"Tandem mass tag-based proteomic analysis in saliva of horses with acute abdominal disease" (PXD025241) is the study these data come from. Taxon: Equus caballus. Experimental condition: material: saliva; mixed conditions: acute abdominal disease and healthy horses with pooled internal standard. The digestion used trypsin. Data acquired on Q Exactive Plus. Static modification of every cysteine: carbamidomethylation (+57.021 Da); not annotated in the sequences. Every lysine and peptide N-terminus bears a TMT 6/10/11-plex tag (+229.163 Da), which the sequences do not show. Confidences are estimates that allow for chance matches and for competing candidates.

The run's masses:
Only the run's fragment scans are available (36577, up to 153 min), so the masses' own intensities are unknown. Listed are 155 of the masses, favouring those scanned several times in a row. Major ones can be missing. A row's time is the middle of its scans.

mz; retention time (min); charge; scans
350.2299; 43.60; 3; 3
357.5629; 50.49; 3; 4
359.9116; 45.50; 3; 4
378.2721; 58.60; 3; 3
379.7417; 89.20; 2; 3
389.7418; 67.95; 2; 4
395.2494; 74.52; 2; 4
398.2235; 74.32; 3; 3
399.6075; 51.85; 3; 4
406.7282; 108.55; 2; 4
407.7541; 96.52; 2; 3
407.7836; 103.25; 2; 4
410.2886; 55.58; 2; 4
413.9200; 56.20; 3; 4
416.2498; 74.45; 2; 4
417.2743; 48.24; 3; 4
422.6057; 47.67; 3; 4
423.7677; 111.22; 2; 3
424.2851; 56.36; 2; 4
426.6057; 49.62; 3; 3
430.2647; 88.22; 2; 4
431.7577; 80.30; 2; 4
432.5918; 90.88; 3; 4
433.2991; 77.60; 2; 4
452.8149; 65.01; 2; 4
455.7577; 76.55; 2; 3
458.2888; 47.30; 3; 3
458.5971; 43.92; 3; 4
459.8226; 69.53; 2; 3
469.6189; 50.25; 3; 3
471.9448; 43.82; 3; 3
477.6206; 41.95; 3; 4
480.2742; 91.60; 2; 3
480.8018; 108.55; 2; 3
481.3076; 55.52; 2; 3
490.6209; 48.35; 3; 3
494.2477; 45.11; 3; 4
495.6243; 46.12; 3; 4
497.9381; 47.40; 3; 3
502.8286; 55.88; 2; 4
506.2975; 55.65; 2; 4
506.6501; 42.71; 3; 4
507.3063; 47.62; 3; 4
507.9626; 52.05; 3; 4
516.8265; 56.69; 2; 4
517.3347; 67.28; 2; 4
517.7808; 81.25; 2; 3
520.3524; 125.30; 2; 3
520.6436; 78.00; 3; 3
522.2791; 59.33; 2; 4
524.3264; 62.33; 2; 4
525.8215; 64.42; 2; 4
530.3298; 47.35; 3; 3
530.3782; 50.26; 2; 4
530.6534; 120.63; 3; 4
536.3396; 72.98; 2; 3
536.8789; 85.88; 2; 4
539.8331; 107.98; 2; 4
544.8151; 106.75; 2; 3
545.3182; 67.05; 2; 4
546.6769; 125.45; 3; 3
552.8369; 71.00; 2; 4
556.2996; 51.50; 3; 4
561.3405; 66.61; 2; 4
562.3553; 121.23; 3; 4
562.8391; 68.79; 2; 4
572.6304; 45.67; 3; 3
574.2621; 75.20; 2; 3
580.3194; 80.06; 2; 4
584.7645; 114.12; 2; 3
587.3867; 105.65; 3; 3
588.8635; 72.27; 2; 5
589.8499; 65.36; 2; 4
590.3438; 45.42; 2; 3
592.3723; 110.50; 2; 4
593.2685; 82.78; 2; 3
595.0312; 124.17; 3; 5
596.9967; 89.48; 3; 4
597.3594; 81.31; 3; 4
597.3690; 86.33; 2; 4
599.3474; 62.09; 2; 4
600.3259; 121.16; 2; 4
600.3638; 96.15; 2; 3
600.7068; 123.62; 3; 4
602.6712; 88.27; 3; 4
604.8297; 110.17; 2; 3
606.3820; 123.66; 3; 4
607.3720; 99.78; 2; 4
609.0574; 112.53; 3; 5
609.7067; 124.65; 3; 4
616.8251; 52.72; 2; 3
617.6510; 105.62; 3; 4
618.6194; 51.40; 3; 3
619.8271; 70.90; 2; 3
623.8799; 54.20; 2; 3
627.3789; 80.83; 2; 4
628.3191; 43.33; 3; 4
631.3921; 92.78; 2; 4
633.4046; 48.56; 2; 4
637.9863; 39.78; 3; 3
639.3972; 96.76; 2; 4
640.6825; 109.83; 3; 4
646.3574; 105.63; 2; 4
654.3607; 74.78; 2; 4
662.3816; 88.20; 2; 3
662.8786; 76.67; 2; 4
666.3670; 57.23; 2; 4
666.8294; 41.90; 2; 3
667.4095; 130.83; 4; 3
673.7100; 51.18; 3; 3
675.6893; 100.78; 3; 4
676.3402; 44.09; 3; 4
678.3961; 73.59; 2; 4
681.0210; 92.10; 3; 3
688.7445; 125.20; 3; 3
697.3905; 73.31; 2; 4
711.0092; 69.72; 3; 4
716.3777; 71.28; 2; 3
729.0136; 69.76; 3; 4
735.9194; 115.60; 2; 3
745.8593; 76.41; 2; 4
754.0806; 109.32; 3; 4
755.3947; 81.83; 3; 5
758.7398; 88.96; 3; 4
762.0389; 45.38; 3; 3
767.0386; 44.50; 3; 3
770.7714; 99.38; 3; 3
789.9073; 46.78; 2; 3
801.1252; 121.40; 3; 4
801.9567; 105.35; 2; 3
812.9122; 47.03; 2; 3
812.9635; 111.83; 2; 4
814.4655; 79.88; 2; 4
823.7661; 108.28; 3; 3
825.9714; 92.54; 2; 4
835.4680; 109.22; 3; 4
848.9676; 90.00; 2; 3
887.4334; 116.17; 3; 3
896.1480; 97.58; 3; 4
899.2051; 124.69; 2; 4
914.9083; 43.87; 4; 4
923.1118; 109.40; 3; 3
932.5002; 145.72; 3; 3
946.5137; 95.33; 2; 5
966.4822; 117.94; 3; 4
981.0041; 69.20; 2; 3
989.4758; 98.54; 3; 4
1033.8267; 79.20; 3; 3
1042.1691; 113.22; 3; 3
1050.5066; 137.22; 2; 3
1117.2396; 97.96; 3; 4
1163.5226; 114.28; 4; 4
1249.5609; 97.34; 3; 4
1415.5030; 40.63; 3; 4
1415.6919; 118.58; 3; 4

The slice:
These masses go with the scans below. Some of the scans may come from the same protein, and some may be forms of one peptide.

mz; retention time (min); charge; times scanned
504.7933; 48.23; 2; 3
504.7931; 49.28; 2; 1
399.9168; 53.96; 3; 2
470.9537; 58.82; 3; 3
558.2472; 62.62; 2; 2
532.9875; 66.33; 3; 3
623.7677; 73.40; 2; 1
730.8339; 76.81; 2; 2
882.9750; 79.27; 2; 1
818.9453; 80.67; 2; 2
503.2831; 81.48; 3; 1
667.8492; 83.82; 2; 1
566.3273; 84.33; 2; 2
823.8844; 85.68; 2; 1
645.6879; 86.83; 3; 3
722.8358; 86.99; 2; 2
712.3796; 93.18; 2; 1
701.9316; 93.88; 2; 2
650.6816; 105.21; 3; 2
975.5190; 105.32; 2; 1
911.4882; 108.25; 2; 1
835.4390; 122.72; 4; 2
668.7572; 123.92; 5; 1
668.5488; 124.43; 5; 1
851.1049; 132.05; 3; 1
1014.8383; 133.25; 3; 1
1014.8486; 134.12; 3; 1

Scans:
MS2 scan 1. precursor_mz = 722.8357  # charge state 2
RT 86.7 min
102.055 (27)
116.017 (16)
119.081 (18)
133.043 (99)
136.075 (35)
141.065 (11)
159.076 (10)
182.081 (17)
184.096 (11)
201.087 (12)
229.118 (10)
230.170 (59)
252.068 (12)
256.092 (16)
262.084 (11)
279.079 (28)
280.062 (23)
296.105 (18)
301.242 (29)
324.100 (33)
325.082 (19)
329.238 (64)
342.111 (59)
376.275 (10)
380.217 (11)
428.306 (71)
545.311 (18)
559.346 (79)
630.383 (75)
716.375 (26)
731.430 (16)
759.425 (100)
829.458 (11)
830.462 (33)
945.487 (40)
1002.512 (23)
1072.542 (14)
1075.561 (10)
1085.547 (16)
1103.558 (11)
Best match: VVMAEADGTCY, 0.99
From: Ig-like domain-containing protein (H9GZV1)
Ion assignments: y1 at 182.081 | y2 at 342.111 | b1 at 329.238 | b2 at 428.306 | b3 at 559.346 | b4 at 630.383 | b5 at 759.425 | b6 at 830.462 | b7 at 945.487 | b8 at 1002.512 | b9 at 1103.558 | y2-H2O at 324.100 | b9-H2O at 1085.547 | a1 at 301.242 | a5 at 731.430 | a9 at 1075.561 | int. GT-H2O at 141.065 | int. GT at 159.076 | int. AE at 201.087 | int. TC at 262.084 | imm(E) at 102.055 | imm(C(cam)) at 133.043 | imm(Y) at 136.075 | cleaved tag at 230.170

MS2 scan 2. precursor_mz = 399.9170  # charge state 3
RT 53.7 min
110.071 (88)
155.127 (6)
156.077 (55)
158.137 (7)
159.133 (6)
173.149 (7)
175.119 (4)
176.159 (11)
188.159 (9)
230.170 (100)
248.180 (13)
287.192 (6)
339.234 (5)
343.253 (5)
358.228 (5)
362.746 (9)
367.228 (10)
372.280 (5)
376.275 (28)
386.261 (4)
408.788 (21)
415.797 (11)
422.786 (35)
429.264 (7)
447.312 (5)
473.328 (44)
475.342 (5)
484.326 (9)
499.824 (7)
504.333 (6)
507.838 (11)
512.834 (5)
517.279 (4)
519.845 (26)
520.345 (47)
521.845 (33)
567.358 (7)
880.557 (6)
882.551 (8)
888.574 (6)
Best match: LSGKPTH, 0.85; or other, 0.15
From: Ig-like domain-containing protein (H9GZV1)
Ion assignments: y1 at 156.077 | b1 at 343.253 | b4^2+ at 422.786 | b6^2+ at 521.845 | b6-H2O^2+ at 512.834 | imm(H) at 110.071 | cleaved tag at 230.170

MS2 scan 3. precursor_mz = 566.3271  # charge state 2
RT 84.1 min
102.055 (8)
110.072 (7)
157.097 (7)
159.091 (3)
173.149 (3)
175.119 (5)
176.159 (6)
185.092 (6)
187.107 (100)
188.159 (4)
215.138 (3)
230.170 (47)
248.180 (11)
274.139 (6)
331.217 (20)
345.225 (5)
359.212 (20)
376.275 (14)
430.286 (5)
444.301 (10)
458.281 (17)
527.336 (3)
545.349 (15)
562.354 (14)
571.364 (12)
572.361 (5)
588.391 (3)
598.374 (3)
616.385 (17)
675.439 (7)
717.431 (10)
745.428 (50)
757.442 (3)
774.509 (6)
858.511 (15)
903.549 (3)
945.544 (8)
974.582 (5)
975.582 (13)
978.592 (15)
Best match: TITAELSPA, 0.99
From: Secretoglobin family 2A member 2 (F6RVI6)
Ion assignments: y2 at 187.107 | y3 at 274.139 | b1 at 331.217 | b2 at 444.301 | b3 at 545.349 | b4 at 616.385 | b5 at 745.428 | b6 at 858.511 | b7 at 945.544 | b3-H2O at 527.336 | b4-H2O at 598.374 | a4 at 588.391 | a5 at 717.431 | int. SP-CO at 157.097 | int. SP at 185.092 | int. IT at 215.138 | imm(E) at 102.055 | cleaved tag at 230.170

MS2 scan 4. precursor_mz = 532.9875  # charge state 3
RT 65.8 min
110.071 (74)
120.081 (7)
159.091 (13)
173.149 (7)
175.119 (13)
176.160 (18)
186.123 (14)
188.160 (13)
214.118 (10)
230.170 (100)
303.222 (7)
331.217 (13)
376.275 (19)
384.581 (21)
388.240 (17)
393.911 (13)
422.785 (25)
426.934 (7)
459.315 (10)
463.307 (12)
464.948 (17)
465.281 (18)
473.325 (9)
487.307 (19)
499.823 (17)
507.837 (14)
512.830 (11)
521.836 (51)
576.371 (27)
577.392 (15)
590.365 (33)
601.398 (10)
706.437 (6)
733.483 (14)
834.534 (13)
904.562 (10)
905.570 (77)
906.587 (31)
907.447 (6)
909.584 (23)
Best match: LSGKPTHVNVS, 0.30; or TGASFSVRSVK, 0.15; or other, 0.55
The evidence is split between these peptides.
From: Ig-like domain-containing protein (H9GZV1), if the peptide is right
Ion assignments, assuming the first: b3 at 487.307 | b4^2+ at 422.785 | b6^2+ at 521.836 | b7^2+ at 590.365 | b6-H2O^2+ at 512.830 | a3 at 459.315 | imm(H) at 110.071 | cleaved tag at 230.170

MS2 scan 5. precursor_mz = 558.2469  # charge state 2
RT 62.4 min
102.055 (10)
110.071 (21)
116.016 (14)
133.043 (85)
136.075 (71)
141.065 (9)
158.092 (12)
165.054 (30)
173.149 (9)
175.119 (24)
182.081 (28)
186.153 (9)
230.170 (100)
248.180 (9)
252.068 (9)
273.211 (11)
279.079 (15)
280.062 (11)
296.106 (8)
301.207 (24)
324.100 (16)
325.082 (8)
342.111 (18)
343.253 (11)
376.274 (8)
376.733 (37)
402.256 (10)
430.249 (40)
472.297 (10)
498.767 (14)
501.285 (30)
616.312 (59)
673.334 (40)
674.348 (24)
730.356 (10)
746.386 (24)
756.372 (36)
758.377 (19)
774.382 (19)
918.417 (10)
Compared with scan 1, the neutral mass is about 329.18 Da lighter. Recurring here: that scan's y1 and y2. Moved by the same mass: that scan's b4 to 301.207 (b1 here), b5 to 430.249 (b2 here), b6 to 501.285 (b3 here), b7 to 616.312 (b4 here), b8 to 673.334 (b5 here).
Best match: AEADGTCY, 0.99
From: Ig-like domain-containing protein (H9GZV1)
Ion assignments: y1 at 182.081 | y2 at 342.111 | b1 at 301.207 | b2 at 430.249 | b3 at 501.285 | b4 at 616.312 | b5 at 673.334 | b6 at 774.382 | y2-H2O at 324.100 | b6-H2O at 756.372 | a1 at 273.211 | a2 at 402.256 | a6 at 746.386 | imm(E) at 102.055 | imm(C(cam)) at 133.043 | imm(Y) at 136.075 | cleaved tag at 230.170

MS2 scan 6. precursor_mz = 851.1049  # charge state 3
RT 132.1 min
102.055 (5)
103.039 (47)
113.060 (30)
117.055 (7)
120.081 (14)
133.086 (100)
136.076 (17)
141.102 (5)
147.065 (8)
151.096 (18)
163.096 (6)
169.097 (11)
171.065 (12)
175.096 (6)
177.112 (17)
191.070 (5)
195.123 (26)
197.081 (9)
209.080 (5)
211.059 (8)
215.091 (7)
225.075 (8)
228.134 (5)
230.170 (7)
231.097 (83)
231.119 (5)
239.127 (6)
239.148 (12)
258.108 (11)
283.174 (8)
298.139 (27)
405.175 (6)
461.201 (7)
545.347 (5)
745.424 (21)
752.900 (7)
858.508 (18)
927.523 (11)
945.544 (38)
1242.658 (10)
Relative to scan 3, this peptide measures about 1419.65 Da heavier. Shared peaks include scan 3's b3, b5, b6 and b7.
Best match: TITAELSPAEYVEAVQEFIPD, 0.90
From: Secretoglobin family 2A member 2 (F6RVI6)
Ion assignments: y2 at 231.097 | b3 at 545.347 | b5 at 745.424 | b6 at 858.508 | b7 at 945.544 | b10 at 1242.658 | b7-H2O at 927.523 | int. PAE at 298.139 | int. QEF at 405.175 | int. PAEY at 461.201 | imm(E) at 102.055 | imm(F) at 120.081 | imm(Y) at 136.076 | cleaved tag at 230.170

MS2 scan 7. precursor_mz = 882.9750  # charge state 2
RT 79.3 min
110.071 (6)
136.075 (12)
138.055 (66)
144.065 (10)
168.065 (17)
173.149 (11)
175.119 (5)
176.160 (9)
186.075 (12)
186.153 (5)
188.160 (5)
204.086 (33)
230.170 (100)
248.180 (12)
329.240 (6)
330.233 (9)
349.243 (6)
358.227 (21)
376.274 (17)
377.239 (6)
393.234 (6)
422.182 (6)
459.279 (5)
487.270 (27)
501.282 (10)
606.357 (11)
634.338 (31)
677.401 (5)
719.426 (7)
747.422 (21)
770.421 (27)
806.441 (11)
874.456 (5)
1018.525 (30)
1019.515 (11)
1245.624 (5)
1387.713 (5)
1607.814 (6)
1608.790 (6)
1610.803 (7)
Best match: QEFIPDEATEK, 0.99
From: Secretoglobin family 2A member 2 (F6RVI6)
Ion assignments: y1 at 376.274 | y4 at 677.401 | y5 at 806.441 | y7 at 1018.525 | b1 at 358.227 | b2 at 487.270 | b3 at 634.338 | b4 at 747.422 | a1 at 330.233 | a2 at 459.279 | a4 at 719.426 | precursor-NH3^2+ at 874.456 | cleaved tag at 230.170

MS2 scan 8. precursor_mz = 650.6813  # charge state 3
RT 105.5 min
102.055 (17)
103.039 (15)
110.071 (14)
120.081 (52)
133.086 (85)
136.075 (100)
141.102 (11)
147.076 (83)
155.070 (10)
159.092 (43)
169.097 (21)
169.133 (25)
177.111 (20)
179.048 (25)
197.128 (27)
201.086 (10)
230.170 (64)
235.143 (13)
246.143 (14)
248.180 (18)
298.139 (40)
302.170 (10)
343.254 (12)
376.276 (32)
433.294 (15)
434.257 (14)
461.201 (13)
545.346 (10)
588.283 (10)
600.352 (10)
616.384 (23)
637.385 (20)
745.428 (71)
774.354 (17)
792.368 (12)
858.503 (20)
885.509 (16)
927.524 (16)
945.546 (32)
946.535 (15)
Relative to scan 6, the neutral mass is about 601.27 Da lighter. The peaks in common include that scan's b3, b5, b6 and b7.
Best match: TITAELSPAEYVEAVQ, 0.90
From: Secretoglobin family 2A member 2 (F6RVI6)
Ion assignments: y1 at 147.076 | y2 at 246.143 | b3 at 545.346 | b4 at 616.384 | b5 at 745.428 | b6 at 858.503 | b7 at 945.546 | b7-H2O at 927.524 | int. PAE at 298.139 | int. PAEY at 461.201 | imm(E) at 102.055 | imm(Y) at 136.075 | cleaved tag at 230.170

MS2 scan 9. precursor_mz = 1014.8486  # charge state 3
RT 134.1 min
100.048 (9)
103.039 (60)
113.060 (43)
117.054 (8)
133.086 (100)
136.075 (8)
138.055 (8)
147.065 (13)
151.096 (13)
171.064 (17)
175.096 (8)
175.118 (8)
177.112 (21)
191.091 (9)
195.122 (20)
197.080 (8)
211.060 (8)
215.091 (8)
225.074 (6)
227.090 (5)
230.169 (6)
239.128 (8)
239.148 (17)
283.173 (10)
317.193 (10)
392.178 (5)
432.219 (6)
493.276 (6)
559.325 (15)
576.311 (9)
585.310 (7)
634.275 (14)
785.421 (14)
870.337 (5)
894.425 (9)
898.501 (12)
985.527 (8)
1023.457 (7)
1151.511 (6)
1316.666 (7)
Best match: TLDPELSTTEYVEALQEFISDDAAR, 0.90
From: a variant or close relative of Secretoglobin family 2A member 2 (F6RVI6)
Ion assignments: y1 at 175.118 | y3 at 317.193 | y4 at 432.219 | y6 at 634.275 | y8 at 894.425 | y9 at 1023.457 | y10 at 1151.511 | b3 at 559.325 | b5 at 785.421 | b6 at 898.501 | b7 at 985.527 | b10 at 1316.666 | int. EYV at 392.178 | imm(Y) at 136.075 | cleaved tag at 230.169

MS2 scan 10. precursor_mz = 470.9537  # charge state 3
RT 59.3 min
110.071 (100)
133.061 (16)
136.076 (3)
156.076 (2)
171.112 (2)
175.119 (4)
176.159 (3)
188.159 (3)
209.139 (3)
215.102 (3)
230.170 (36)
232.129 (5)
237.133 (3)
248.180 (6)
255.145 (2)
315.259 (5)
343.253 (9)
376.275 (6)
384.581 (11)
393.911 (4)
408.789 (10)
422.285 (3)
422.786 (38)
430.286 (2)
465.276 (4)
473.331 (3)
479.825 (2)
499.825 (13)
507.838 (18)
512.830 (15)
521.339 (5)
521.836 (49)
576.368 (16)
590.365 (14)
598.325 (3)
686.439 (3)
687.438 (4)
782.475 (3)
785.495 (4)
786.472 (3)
Compared with scan 2, this peptide measures about 213.11 Da heavier. Recurring here: that scan's b1, b4^2+ and b6^2+.
Best match: LSGKPTHVN, 0.99
From: Ig-like domain-containing protein (H9GZV1)
Ion assignments: y1 at 133.061 | y2 at 232.129 | b1 at 343.253 | b2 at 430.286 | b4^2+ at 422.786 | b6^2+ at 521.836 | b7^2+ at 590.365 | y2-NH3 at 215.102 | b6-H2O^2+ at 512.830 | a1 at 315.259 | precursor-NH3^3+ at 465.276 | int. HV-CO at 209.139 | int. HV at 237.133 | imm(H) at 110.071 | cleaved tag at 230.170

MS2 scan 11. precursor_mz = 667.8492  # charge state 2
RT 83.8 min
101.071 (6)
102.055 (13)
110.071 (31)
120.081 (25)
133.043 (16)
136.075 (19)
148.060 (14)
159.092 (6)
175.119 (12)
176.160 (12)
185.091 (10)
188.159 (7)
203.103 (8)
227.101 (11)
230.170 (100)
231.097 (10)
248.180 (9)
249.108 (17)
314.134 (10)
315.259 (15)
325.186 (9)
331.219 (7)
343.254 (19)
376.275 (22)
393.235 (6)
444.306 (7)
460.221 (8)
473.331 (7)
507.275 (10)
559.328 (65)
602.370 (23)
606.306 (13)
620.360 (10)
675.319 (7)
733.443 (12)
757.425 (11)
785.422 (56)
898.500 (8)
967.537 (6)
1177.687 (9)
Relative to scan 9, this peptide measures about 1707.84 Da lighter. Shared peaks include scan 9's b3, b5 and b6.
Best match: TLDPELSTTE, 0.99
From: a variant or close relative of Secretoglobin family 2A member 2 (F6RVI6)
Ion assignments: y1 at 148.060 | y2 at 249.108 | b1 at 331.219 | b2 at 444.306 | b3 at 559.328 | b5 at 785.422 | b6 at 898.500 | y2-H2O at 231.097 | a5 at 757.425 | imm(E) at 102.055 | cleaved tag at 230.170

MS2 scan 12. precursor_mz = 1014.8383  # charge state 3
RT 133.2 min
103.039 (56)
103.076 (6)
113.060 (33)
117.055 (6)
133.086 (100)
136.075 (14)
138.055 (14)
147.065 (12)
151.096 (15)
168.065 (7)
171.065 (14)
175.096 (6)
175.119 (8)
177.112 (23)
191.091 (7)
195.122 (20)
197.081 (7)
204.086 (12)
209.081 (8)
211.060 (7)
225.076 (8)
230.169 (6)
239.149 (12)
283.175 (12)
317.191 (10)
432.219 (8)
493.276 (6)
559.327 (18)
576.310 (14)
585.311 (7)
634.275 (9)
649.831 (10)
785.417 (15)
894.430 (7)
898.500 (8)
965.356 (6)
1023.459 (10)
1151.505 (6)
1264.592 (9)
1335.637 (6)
The same precursor as scan 9. Shared peaks include scan 9's b6, y1, y3, y4, y6, y8, y9 and y10.
Best match: TLDPELSTTEYVEALQEFISDDAAR, 0.90
From: a variant or close relative of Secretoglobin family 2A member 2 (F6RVI6)
Ion assignments: y1 at 175.119 | y3 at 317.191 | y4 at 432.219 | y6 at 634.275 | y8 at 894.430 | y9 at 1023.459 | y10 at 1151.505 | y11 at 1264.592 | y12 at 1335.637 | b3 at 559.327 | b5 at 785.417 | b6 at 898.500 | imm(Y) at 136.075 | cleaved tag at 230.169

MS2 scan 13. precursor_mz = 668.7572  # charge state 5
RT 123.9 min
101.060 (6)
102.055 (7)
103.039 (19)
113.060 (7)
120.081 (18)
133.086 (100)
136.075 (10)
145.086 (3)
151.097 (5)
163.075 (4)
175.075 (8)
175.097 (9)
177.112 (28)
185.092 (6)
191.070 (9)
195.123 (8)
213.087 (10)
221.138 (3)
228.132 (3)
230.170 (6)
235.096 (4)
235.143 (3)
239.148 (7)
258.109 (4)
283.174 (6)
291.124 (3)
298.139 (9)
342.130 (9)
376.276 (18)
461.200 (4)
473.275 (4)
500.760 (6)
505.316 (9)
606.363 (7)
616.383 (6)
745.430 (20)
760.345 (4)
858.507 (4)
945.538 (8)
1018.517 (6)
Best match: TITAELSPAEYVEAVQEFIPDEATEK selected as M+1, 0.90
From: Secretoglobin family 2A member 2 (F6RVI6)
Ion assignments: y1 at 376.276 | y2 at 505.316 | y3 at 606.363 | y7 at 1018.517 | b4 at 616.383 | b5 at 745.430 | b6 at 858.507 | b7 at 945.538 | y7-H2O^2+ at 500.760 | int. PAE at 298.139 | int. PDE at 342.130 | int. PAEY at 461.200 | imm(E) at 102.055 | imm(F) at 120.081 | imm(Y) at 136.075 | cleaved tag at 230.170

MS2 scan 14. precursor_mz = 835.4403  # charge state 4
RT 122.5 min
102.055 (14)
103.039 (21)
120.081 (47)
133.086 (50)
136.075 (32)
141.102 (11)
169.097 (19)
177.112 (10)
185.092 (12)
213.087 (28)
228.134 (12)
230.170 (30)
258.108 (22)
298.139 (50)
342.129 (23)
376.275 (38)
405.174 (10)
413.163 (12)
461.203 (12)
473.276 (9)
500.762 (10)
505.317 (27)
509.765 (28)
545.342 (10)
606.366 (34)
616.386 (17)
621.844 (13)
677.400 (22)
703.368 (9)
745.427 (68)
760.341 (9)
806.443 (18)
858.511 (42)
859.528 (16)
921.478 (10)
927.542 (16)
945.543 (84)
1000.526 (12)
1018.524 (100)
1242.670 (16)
Relative to scan 6, this peptide measures about 787.44 Da heavier. The peaks in common include scan 6's b5, b6, b7 and b10. Shifted by that mass: scan 6's y2 to 1018.524 (y7 here).
Best match: TITAELSPAEYVEAVQEFIPDEATEK, 0.99
From: Secretoglobin family 2A member 2 (F6RVI6)
Ion assignments: y1 at 376.275 | y2 at 505.317 | y3 at 606.366 | y4 at 677.400 | y5 at 806.443 | y6 at 921.478 | y7 at 1018.524 | y7^2+ at 509.765 | b4 at 616.386 | b5 at 745.427 | b6 at 858.511 | b7 at 945.543 | b10 at 1242.670 | y7-H2O^2+ at 500.762 | int. PA-CO at 141.102 | int. PA at 169.097 | int. SP at 185.092 | int. PD at 213.087 | int. VQ at 228.134 | int. QE at 258.108 | int. PAE at 298.139 | int. PDE at 342.129 | int. QEF at 405.174 | int. PDEA at 413.163 | int. PAEY at 461.203 | imm(E) at 102.055 | imm(F) at 120.081 | imm(Y) at 136.075 | cleaved tag at 230.170

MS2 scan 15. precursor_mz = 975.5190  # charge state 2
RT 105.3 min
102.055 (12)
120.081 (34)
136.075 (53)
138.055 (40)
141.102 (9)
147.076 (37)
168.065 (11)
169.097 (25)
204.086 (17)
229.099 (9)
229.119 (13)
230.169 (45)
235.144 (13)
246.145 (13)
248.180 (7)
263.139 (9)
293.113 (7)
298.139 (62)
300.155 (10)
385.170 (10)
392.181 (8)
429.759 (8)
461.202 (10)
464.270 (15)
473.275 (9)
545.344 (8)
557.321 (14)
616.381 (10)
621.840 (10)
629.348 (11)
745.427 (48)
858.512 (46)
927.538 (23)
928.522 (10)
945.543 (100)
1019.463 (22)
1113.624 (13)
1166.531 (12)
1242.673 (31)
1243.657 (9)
The same neutral mass as scan 8, in a different charge state and at about the same time. Shared peaks include that scan's b3, b4, b5, b6, b7, y1 and y2.
Best match: TITAELSPAEYVEAVQ, 0.99
From: Secretoglobin family 2A member 2 (F6RVI6)
Ion assignments: y1 at 147.076 | y2 at 246.145 | b3 at 545.344 | b4 at 616.381 | b5 at 745.427 | b6 at 858.512 | b7 at 945.543 | b9 at 1113.624 | b10 at 1242.673 | y2-NH3 at 229.119 | y3-NH3 at 300.155 | b7-H2O at 927.538 | int. PA-CO at 141.102 | int. PA at 169.097 | int. YV-CO at 235.144 | int. YV at 263.139 | int. EY at 293.113 | int. PAE at 298.139 | int. SPAE at 385.170 | int. EYV at 392.181 | int. PAEY at 461.202 | imm(E) at 102.055 | imm(Y) at 136.075 | cleaved tag at 230.169

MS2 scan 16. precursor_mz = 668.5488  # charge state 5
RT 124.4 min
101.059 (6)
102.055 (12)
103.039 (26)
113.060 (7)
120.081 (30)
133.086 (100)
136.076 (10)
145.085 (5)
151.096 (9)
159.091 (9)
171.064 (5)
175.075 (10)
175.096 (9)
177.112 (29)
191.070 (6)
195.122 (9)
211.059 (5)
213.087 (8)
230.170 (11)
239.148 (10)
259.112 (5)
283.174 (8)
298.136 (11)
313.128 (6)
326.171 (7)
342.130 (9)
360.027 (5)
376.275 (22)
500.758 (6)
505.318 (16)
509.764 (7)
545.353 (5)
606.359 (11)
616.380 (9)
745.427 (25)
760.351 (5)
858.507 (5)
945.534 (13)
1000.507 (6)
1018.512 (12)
Same neutral mass as scan 14, at another charge, but 2 min later. The peaks in common include that scan's b5, b6, b7, y1, y2, y3, y7 and y7^2+.
Best match: TITAELSPAEYVEAVQEFIPDEATEK, 0.90
From: Secretoglobin family 2A member 2 (F6RVI6)
Ion assignments: y1 at 376.275 | y2 at 505.318 | y3 at 606.359 | y7 at 1018.512 | y7^2+ at 509.764 | b3 at 545.353 | b4 at 616.380 | b5 at 745.427 | b6 at 858.507 | b7 at 945.534 | y7-H2O at 1000.507 | y7-H2O^2+ at 500.758 | int. PAE at 298.136 | int. IPD at 326.171 | int. PDE at 342.130 | imm(E) at 102.055 | imm(F) at 120.081 | imm(Y) at 136.076 | cleaved tag at 230.170

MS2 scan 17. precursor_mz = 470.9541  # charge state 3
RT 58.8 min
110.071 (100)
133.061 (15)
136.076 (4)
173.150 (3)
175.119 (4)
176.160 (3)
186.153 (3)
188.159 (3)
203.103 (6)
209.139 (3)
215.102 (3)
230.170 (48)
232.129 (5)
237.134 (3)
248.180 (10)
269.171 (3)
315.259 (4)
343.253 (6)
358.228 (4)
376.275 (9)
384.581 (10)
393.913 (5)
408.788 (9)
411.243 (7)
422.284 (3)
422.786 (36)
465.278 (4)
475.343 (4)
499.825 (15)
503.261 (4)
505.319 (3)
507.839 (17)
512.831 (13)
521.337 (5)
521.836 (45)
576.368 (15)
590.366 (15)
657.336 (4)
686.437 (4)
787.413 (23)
Same precursor as scan 10. The peaks in common include that scan's b1, b4^2+, b6^2+, b7^2+, y1 and y2.
Best match: LSGKPTHVN, 0.95
From: Ig-like domain-containing protein (H9GZV1)
Ion assignments: y1 at 133.061 | y2 at 232.129 | b1 at 343.253 | b4^2+ at 422.786 | b6^2+ at 521.836 | b7^2+ at 590.366 | y2-NH3 at 215.102 | b6-H2O^2+ at 512.831 | a1 at 315.259 | precursor-NH3^3+ at 465.278 | int. HV-CO at 209.139 | int. HV at 237.134 | imm(H) at 110.071 | cleaved tag at 230.170

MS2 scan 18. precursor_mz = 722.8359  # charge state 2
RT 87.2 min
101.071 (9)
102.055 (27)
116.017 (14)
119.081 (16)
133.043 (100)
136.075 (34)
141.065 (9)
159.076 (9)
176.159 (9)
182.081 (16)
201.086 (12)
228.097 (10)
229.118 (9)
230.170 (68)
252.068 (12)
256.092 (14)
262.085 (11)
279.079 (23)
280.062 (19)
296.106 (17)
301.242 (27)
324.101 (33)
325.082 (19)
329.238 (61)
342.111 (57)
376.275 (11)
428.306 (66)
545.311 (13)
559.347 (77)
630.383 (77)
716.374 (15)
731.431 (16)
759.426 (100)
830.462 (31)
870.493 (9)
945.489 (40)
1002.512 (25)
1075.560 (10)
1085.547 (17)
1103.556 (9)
The same precursor as scan 1. Shared peaks include scan 1's b4, b5, b6, b7, b8, b9, y1 and y2.
Best match: VVMAEADGTCY, 0.99
From: Ig-like domain-containing protein (H9GZV1)
Ion assignments: y1 at 182.081 | y2 at 342.111 | b1 at 329.238 | b2 at 428.306 | b3 at 559.347 | b4 at 630.383 | b5 at 759.426 | b6 at 830.462 | b7 at 945.489 | b8 at 1002.512 | b9 at 1103.556 | y2-H2O at 324.101 | b9-H2O at 1085.547 | a1 at 301.242 | a5 at 731.431 | a9 at 1075.560 | int. GT-H2O at 141.065 | int. GT at 159.076 | int. AE at 201.086 | int. TC at 262.085 | imm(E) at 102.055 | imm(C(cam)) at 133.043 | imm(Y) at 136.075 | cleaved tag at 230.170

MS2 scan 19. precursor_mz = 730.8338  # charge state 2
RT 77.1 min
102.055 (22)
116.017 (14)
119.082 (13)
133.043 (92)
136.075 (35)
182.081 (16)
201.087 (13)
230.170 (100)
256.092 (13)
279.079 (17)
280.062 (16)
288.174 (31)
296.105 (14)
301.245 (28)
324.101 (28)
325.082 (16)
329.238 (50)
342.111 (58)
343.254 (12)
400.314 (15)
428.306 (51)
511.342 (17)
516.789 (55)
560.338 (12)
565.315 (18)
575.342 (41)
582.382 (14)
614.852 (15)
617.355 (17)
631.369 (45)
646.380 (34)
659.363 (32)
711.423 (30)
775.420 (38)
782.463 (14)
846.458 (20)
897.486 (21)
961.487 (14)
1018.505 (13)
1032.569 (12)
Against scan 18, this peptide measures about 16.00 Da heavier. The peaks in common include scan 18's b1, b2, y1 and y2. Shifted by that mass: scan 18's b3 to 575.342, b4 to 646.380, b5 to 775.420, b6 to 846.458, b7 to 961.487.
Best match: VVM(ox)AEADGTCY, 0.99
From: Ig-like domain-containing protein (H9GZV1)
Ion assignments: y1 at 182.081 | y2 at 342.111 | b1 at 329.238 | b2 at 428.306 | b3 at 575.342 | b4 at 646.380 | b5 at 775.420 | b6 at 846.458 | b7 at 961.487 | b8 at 1018.505 | y2-H2O at 324.101 | b3-CH4SO at 511.342 | b4-CH4SO at 582.382 | b5-CH4SO at 711.423 | b6-CH4SO at 782.463 | b7-CH4SO at 897.486 | a1 at 301.245 | a2 at 400.314 | imm(E) at 102.055 | imm(C(cam)) at 133.043 | imm(Y) at 136.075 | cleaved tag at 230.170

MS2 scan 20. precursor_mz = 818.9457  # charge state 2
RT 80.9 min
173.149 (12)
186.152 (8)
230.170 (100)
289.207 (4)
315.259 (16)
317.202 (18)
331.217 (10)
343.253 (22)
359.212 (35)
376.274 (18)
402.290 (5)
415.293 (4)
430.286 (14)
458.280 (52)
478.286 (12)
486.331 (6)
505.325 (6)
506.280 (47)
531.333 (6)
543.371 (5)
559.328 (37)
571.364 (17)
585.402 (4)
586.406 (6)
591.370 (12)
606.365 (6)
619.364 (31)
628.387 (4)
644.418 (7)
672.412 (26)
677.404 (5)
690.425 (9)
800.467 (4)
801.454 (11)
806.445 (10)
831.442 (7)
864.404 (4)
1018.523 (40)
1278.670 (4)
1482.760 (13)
Relative to scan 7, this peptide measures about 128.06 Da lighter. Recurring here: that scan's y1, y4, y5 and y7. Moved by the same mass: that scan's b2 to 359.212 (b1 here), b3 to 506.280 (b2 here), b4 to 619.364 (b3 here).
Best match: EFIPDEATEK, 0.99
From: Secretoglobin family 2A member 2 (F6RVI6)
Ion assignments: y1 at 376.274 | y3 at 606.365 | y4 at 677.404 | y5 at 806.445 | y7 at 1018.523 | y9 at 1278.670 | b1 at 359.212 | b2 at 506.280 | b3 at 619.364 | b5 at 831.442 | a1 at 331.217 | a2 at 478.286 | a3 at 591.370 | cleaved tag at 230.170

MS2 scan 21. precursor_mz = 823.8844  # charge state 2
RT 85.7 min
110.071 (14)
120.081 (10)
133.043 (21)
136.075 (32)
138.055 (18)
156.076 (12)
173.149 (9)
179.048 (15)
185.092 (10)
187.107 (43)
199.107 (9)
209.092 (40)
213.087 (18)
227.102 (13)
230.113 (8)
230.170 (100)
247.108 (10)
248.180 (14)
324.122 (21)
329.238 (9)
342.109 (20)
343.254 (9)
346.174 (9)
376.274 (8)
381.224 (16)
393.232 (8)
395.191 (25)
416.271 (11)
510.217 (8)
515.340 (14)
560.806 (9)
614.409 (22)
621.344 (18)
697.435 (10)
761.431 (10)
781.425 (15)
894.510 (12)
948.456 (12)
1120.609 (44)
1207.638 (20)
Compared with scan 19, this peptide measures about 186.10 Da heavier. Shared peaks include that scan's b1 and y2. Moved by the same mass: scan 19's b2 to 614.409 (b4 here), b3 to 761.431 (b5 here).
Best match: VSVVM(ox)AEADGTCY, 0.75; or other, 0.25
From: Ig-like domain-containing protein (H9GZV1), if the peptide is right
Ion assignments: y2 at 342.109 | b1 at 329.238 | b2 at 416.271 | b3 at 515.340 | b4 at 614.409 | b5 at 761.431 | imm(C(cam)) at 133.043 | imm(Y) at 136.075 | cleaved tag at 230.170

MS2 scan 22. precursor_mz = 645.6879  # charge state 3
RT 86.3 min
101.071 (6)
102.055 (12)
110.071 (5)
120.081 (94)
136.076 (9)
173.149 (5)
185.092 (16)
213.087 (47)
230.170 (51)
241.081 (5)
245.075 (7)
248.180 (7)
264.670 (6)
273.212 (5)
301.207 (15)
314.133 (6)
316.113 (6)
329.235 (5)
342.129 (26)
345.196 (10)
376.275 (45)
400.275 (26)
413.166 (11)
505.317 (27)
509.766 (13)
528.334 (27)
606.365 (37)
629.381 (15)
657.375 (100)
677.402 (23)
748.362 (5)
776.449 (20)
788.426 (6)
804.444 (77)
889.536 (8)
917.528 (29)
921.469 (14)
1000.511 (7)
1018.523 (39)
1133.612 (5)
Against scan 7, this peptide measures about 170.11 Da heavier. Shared peaks include scan 7's y1, y4 and y7. Moved by the same mass: that scan's b1 to 528.334 (b3 here), b2 to 657.375 (b4 here), b3 to 804.444 (b5 here), b4 to 917.528 (b6 here).
Best match: AVQEFIPDEATEK, 0.99
From: Secretoglobin family 2A member 2 (F6RVI6)
Ion assignments: y1 at 376.275 | y2 at 505.317 | y3 at 606.365 | y4 at 677.402 | y6 at 921.469 | y7 at 1018.523 | y7^2+ at 509.766 | b1 at 301.207 | b2 at 400.275 | b3 at 528.334 | b4 at 657.375 | b5 at 804.444 | b6 at 917.528 | y5-H2O at 788.426 | y7-H2O at 1000.511 | a1 at 273.212 | a4 at 629.381 | a5 at 776.449 | a6 at 889.536 | int. PD-CO at 185.092 | int. PD at 213.087 | int. DE at 245.075 | int. DEA at 316.113 | int. PDE at 342.129 | int. PDEA at 413.166 | imm(Q) at 101.071 | imm(E) at 102.055 | imm(F) at 120.081 | cleaved tag at 230.170

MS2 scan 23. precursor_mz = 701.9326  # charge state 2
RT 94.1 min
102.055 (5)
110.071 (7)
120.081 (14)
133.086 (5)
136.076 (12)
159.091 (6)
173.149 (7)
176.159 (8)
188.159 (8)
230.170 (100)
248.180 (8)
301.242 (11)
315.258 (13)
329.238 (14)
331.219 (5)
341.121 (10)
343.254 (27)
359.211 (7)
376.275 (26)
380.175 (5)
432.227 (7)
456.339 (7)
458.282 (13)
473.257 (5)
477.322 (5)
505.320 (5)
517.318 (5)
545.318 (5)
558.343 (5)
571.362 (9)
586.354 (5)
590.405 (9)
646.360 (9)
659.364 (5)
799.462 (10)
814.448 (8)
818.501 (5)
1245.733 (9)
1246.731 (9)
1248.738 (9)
Best match: LLEDVVEK, 0.98
From: Secretoglobin family 2A member 2 (F6RVI6)
Ion assignments: y1 at 376.275 | y2 at 505.320 | b1 at 343.254 | b2 at 456.339 | b5 at 799.462 | a1 at 315.258 | imm(E) at 102.055 | cleaved tag at 230.170

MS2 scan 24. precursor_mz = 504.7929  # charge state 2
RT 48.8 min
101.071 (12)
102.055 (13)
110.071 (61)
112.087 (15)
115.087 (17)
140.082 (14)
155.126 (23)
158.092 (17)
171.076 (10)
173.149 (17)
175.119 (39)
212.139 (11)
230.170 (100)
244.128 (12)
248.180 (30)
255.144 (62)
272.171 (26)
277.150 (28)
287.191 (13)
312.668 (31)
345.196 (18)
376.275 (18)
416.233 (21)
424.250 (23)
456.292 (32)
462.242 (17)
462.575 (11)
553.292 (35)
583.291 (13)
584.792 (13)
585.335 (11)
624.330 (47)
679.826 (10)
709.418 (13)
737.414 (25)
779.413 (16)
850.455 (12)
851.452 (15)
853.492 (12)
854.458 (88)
Best match: GHEALPR, 0.99
From: Ig-like domain-containing protein (H9GZV1)
Ion assignments: y1 at 175.119 | y2 at 272.171 | y4 at 456.292 | y5 at 585.335 | b1 at 287.191 | b2 at 424.250 | b3 at 553.292 | b4 at 624.330 | b4^2+ at 312.668 | b5 at 737.414 | y1-NH3 at 158.092 | y2-NH3 at 255.144 | a5 at 709.418 | imm(E) at 102.055 | imm(H) at 110.071 | imm(R-NH3) at 112.087 | cleaved tag at 230.170

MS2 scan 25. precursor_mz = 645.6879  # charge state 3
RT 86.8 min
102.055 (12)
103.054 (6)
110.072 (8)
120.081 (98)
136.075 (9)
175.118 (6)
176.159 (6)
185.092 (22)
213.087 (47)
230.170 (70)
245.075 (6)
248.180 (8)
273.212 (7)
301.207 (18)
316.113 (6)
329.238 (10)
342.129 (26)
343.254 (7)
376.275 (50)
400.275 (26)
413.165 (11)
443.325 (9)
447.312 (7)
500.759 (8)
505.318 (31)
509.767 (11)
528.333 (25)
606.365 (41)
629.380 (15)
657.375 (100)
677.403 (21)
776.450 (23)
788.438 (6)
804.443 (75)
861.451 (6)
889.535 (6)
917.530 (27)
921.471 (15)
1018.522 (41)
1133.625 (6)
The same precursor as scan 22. Shared peaks include that scan's b6, y1, y2, y3, y4, y6, y7 and y7^2+.
Best match: AVQEFIPDEATEK, 0.99
From: Secretoglobin family 2A member 2 (F6RVI6)
Ion assignments: y1 at 376.275 | y2 at 505.318 | y3 at 606.365 | y4 at 677.403 | y6 at 921.471 | y7 at 1018.522 | y7^2+ at 509.767 | b1 at 301.207 | b2 at 400.275 | b3 at 528.333 | b4 at 657.375 | b5 at 804.443 | b6 at 917.530 | y5-H2O at 788.438 | y7-H2O^2+ at 500.759 | a1 at 273.212 | a4 at 629.380 | a5 at 776.450 | a6 at 889.535 | int. PD-CO at 185.092 | int. PD at 213.087 | int. DE at 245.075 | int. DEA at 316.113 | int. PDE at 342.129 | int. PDEA at 413.165 | imm(E) at 102.055 | imm(F) at 120.081 | cleaved tag at 230.170

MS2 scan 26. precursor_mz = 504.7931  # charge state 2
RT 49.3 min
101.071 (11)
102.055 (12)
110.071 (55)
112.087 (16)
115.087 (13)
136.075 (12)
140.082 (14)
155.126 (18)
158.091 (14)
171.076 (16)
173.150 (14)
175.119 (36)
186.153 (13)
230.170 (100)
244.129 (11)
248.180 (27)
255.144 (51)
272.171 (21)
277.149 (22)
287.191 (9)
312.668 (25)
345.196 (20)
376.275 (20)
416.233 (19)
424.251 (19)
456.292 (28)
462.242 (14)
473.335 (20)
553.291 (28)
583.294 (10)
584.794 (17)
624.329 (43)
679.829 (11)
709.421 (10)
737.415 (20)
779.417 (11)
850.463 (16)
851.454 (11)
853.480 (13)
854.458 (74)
Same precursor as scan 24. The peaks in common include that scan's b2, b3, b4, b4^2+, b5, y1, y2 and y4.
Best match: GHEALPR, 0.99
From: Ig-like domain-containing protein (H9GZV1)
Ion assignments: y1 at 175.119 | y2 at 272.171 | y4 at 456.292 | b1 at 287.191 | b2 at 424.251 | b3 at 553.291 | b4 at 624.329 | b4^2+ at 312.668 | b5 at 737.415 | y1-NH3 at 158.091 | y2-NH3 at 255.144 | a5 at 709.421 | imm(E) at 102.055 | imm(H) at 110.071 | imm(R-NH3) at 112.087 | cleaved tag at 230.170

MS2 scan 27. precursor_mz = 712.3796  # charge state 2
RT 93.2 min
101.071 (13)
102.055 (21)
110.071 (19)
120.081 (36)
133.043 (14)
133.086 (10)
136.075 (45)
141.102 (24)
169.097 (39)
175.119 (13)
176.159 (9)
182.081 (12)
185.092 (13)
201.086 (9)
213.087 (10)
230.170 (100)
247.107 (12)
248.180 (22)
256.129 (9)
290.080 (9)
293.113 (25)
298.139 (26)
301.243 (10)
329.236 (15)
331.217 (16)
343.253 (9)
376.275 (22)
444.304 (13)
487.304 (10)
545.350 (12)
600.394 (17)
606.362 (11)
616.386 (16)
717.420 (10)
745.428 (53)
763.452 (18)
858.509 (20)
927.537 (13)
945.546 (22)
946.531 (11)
Compared with scan 3, this peptide measures about 292.11 Da heavier. The peaks in common include that scan's b1, b2, b3, b4, b5, b6 and b7.
Best match: TITAELSPAEY, 0.99
From: Secretoglobin family 2A member 2 (F6RVI6)
Ion assignments: y1 at 182.081 | b1 at 331.217 | b2 at 444.304 | b3 at 545.350 | b4 at 616.386 | b5 at 745.428 | b6 at 858.509 | b7 at 945.546 | y2-H2O at 293.113 | b7-H2O at 927.537 | int. SPA at 256.129 | int. PAE at 298.139 | imm(E) at 102.055 | imm(Y) at 136.075 | cleaved tag at 230.170

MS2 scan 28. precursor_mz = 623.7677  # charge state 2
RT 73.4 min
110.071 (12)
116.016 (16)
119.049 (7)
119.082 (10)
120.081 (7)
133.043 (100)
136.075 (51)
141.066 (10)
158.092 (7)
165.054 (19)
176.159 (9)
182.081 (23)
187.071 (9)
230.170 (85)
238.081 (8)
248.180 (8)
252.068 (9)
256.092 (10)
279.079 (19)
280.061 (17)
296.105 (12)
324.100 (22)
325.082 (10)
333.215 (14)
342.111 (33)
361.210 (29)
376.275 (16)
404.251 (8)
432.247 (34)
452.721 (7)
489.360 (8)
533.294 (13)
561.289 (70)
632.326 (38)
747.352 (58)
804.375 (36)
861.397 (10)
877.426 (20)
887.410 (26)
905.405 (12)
Compared with scan 5, this peptide measures about 131.04 Da heavier. Shared peaks include scan 5's y1 and y2. Shifted by that mass: that scan's b1 to 432.247 (b2 here), b2 to 561.289 (b3 here), b3 to 632.326 (b4 here), b4 to 747.352 (b5 here), b5 to 804.375 (b6 here).
Best match: MAEADGTCY, 0.99
From: Ig-like domain-containing protein (H9GZV1)
Ion assignments: y1 at 182.081 | y2 at 342.111 | b1 at 361.210 | b2 at 432.247 | b3 at 561.289 | b4 at 632.326 | b5 at 747.352 | b6 at 804.375 | y2-H2O at 324.100 | b7-H2O at 887.410 | a1 at 333.215 | a2 at 404.251 | a3 at 533.294 | int. AD at 187.071 | imm(C(cam)) at 133.043 | imm(Y) at 136.075 | cleaved tag at 230.170

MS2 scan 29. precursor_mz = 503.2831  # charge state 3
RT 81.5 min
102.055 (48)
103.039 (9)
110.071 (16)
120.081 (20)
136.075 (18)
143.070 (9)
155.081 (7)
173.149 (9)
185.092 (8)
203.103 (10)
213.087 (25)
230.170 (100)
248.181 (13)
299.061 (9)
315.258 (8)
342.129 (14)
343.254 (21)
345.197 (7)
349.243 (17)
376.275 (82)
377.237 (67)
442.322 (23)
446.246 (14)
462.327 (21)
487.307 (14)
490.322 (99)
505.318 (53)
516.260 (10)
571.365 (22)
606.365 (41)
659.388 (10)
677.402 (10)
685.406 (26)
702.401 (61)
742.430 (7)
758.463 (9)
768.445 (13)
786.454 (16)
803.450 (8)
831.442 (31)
Compared with scan 20, this peptide measures about 129.05 Da lighter. Shared peaks include scan 20's y1, y3 and y4. Moved by the same mass: that scan's b2 to 377.237 (b1 here), b3 to 490.322 (b2 here), b5 to 702.401 (b4 here).
Best match: FIPDEATEK, 0.99
From: Secretoglobin family 2A member 2 (F6RVI6)
Ion assignments: y1 at 376.275 | y2 at 505.318 | y3 at 606.365 | y4 at 677.402 | b1 at 377.237 | b2 at 490.322 | b4 at 702.401 | b5 at 831.442 | y2-H2O at 487.307 | y4-H2O at 659.388 | a1 at 349.243 | a2 at 462.327 | a5 at 803.450 | int. PD-CO at 185.092 | int. PD at 213.087 | int. PDE at 342.129 | imm(E) at 102.055 | imm(F) at 120.081 | cleaved tag at 230.170

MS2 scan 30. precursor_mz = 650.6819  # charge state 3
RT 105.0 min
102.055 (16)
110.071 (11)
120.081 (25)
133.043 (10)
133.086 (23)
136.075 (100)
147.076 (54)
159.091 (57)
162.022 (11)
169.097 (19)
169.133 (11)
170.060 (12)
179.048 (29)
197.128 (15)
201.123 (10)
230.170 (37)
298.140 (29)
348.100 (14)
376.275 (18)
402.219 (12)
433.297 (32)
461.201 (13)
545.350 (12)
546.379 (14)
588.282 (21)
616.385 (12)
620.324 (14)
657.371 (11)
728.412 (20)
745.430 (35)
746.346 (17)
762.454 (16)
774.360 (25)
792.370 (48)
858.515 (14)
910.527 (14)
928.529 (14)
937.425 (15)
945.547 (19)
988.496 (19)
Same neutral mass as scan 15, at another charge and at about the same time. The peaks in common include scan 15's b3, b4, b5, b6, b7 and y1.
Best match: TITAELSPAEYVEAVQ, 0.80; or other, 0.20
From: Secretoglobin family 2A member 2 (F6RVI6), if the peptide is right
Ion assignments: y1 at 147.076 | b3 at 545.350 | b4 at 616.385 | b5 at 745.430 | b6 at 858.515 | b7 at 945.547 | int. PAE at 298.140 | int. PAEY at 461.201 | imm(E) at 102.055 | imm(Y) at 136.075 | cleaved tag at 230.170

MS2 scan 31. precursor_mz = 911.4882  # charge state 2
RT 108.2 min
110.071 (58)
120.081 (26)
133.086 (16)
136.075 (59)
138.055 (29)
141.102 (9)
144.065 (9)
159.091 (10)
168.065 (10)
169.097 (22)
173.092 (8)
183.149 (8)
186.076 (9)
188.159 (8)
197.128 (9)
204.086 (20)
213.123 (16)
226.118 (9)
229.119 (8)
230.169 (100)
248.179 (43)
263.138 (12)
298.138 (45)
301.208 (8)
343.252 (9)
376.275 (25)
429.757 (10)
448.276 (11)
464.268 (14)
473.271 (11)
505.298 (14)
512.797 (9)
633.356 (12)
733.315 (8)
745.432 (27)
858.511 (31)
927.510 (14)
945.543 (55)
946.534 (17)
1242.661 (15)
Relative to scan 8, this peptide measures about 128.06 Da lighter. The peaks in common include that scan's b5, b6 and b7.
Best match: TITAELSPAEYVEAV, 0.65; or other, 0.35
From: Secretoglobin family 2A member 2 (F6RVI6), if the peptide is right
Ion assignments: b5 at 745.432 | b6 at 858.511 | b7 at 945.543 | b10 at 1242.661 | int. PAE at 298.138 | imm(Y) at 136.075 | cleaved tag at 230.169

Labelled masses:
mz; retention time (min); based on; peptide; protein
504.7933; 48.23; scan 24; GHEALPR; Ig-like domain-containing protein (H9GZV1)
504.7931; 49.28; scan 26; GHEALPR; Ig-like domain-containing protein (H9GZV1)
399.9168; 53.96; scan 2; LSGKPTH; Ig-like domain-containing protein (H9GZV1)
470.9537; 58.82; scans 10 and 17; LSGKPTHVN; Ig-like domain-containing protein (H9GZV1)
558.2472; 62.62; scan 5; AEADGTCY; Ig-like domain-containing protein (H9GZV1)
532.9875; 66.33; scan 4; LSGKPTHVNVS (only a guess); Ig-like domain-containing protein (H9GZV1), if the peptide is right
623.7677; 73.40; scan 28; MAEADGTCY; Ig-like domain-containing protein (H9GZV1)
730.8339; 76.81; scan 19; VVM(ox)AEADGTCY; Ig-like domain-containing protein (H9GZV1)
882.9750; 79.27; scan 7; QEFIPDEATEK; Secretoglobin family 2A member 2 (F6RVI6)
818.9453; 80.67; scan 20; EFIPDEATEK; Secretoglobin family 2A member 2 (F6RVI6)
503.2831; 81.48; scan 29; FIPDEATEK; Secretoglobin family 2A member 2 (F6RVI6)
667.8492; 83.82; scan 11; TLDPELSTTE; a variant or close relative of Secretoglobin family 2A member 2 (F6RVI6)
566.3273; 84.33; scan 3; TITAELSPA; Secretoglobin family 2A member 2 (F6RVI6)
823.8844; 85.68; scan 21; VSVVM(ox)AEADGTCY (uncertain); Ig-like domain-containing protein (H9GZV1), if the peptide is right
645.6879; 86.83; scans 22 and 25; AVQEFIPDEATEK; Secretoglobin family 2A member 2 (F6RVI6)
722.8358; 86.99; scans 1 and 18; VVMAEADGTCY; Ig-like domain-containing protein (H9GZV1)
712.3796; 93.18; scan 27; TITAELSPAEY; Secretoglobin family 2A member 2 (F6RVI6)
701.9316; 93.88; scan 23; LLEDVVEK; Secretoglobin family 2A member 2 (F6RVI6)
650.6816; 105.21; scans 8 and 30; TITAELSPAEYVEAVQ; Secretoglobin family 2A member 2 (F6RVI6)
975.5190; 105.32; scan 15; TITAELSPAEYVEAVQ; Secretoglobin family 2A member 2 (F6RVI6)
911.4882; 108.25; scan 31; TITAELSPAEYVEAV (uncertain); Secretoglobin family 2A member 2 (F6RVI6), if the peptide is right
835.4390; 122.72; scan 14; TITAELSPAEYVEAVQEFIPDEATEK; Secretoglobin family 2A member 2 (F6RVI6)
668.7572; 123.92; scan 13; TITAELSPAEYVEAVQEFIPDEATEK selected as M+1; Secretoglobin family 2A member 2 (F6RVI6)
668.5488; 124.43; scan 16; TITAELSPAEYVEAVQEFIPDEATEK; Secretoglobin family 2A member 2 (F6RVI6)
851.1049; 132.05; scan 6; TITAELSPAEYVEAVQEFIPD; Secretoglobin family 2A member 2 (F6RVI6)
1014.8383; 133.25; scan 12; TLDPELSTTEYVEALQEFISDDAAR; a variant or close relative of Secretoglobin family 2A member 2 (F6RVI6)
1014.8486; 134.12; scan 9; TLDPELSTTEYVEALQEFISDDAAR; a variant or close relative of Secretoglobin family 2A member 2 (F6RVI6)

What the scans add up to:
- Scans 1, 2, 5, 10, 17, 18, 19, 24, 26 and 28: 6 peptides of Ig-like domain-containing protein (H9GZV1). These scans cover residues 325-331, 341-349 and 352-362 of its 362 residues. Scans 4 and 21 may belong here too.
- Scans 3, 6, 7, 8, 9, 11, 12, 13, 14, 15, 16, 20, 22, 23, 25, 27 and 29: 12 peptides of Secretoglobin family 2A member 2 (F6RVI6) or of its close relatives. Scans 30 and 31 may belong here too.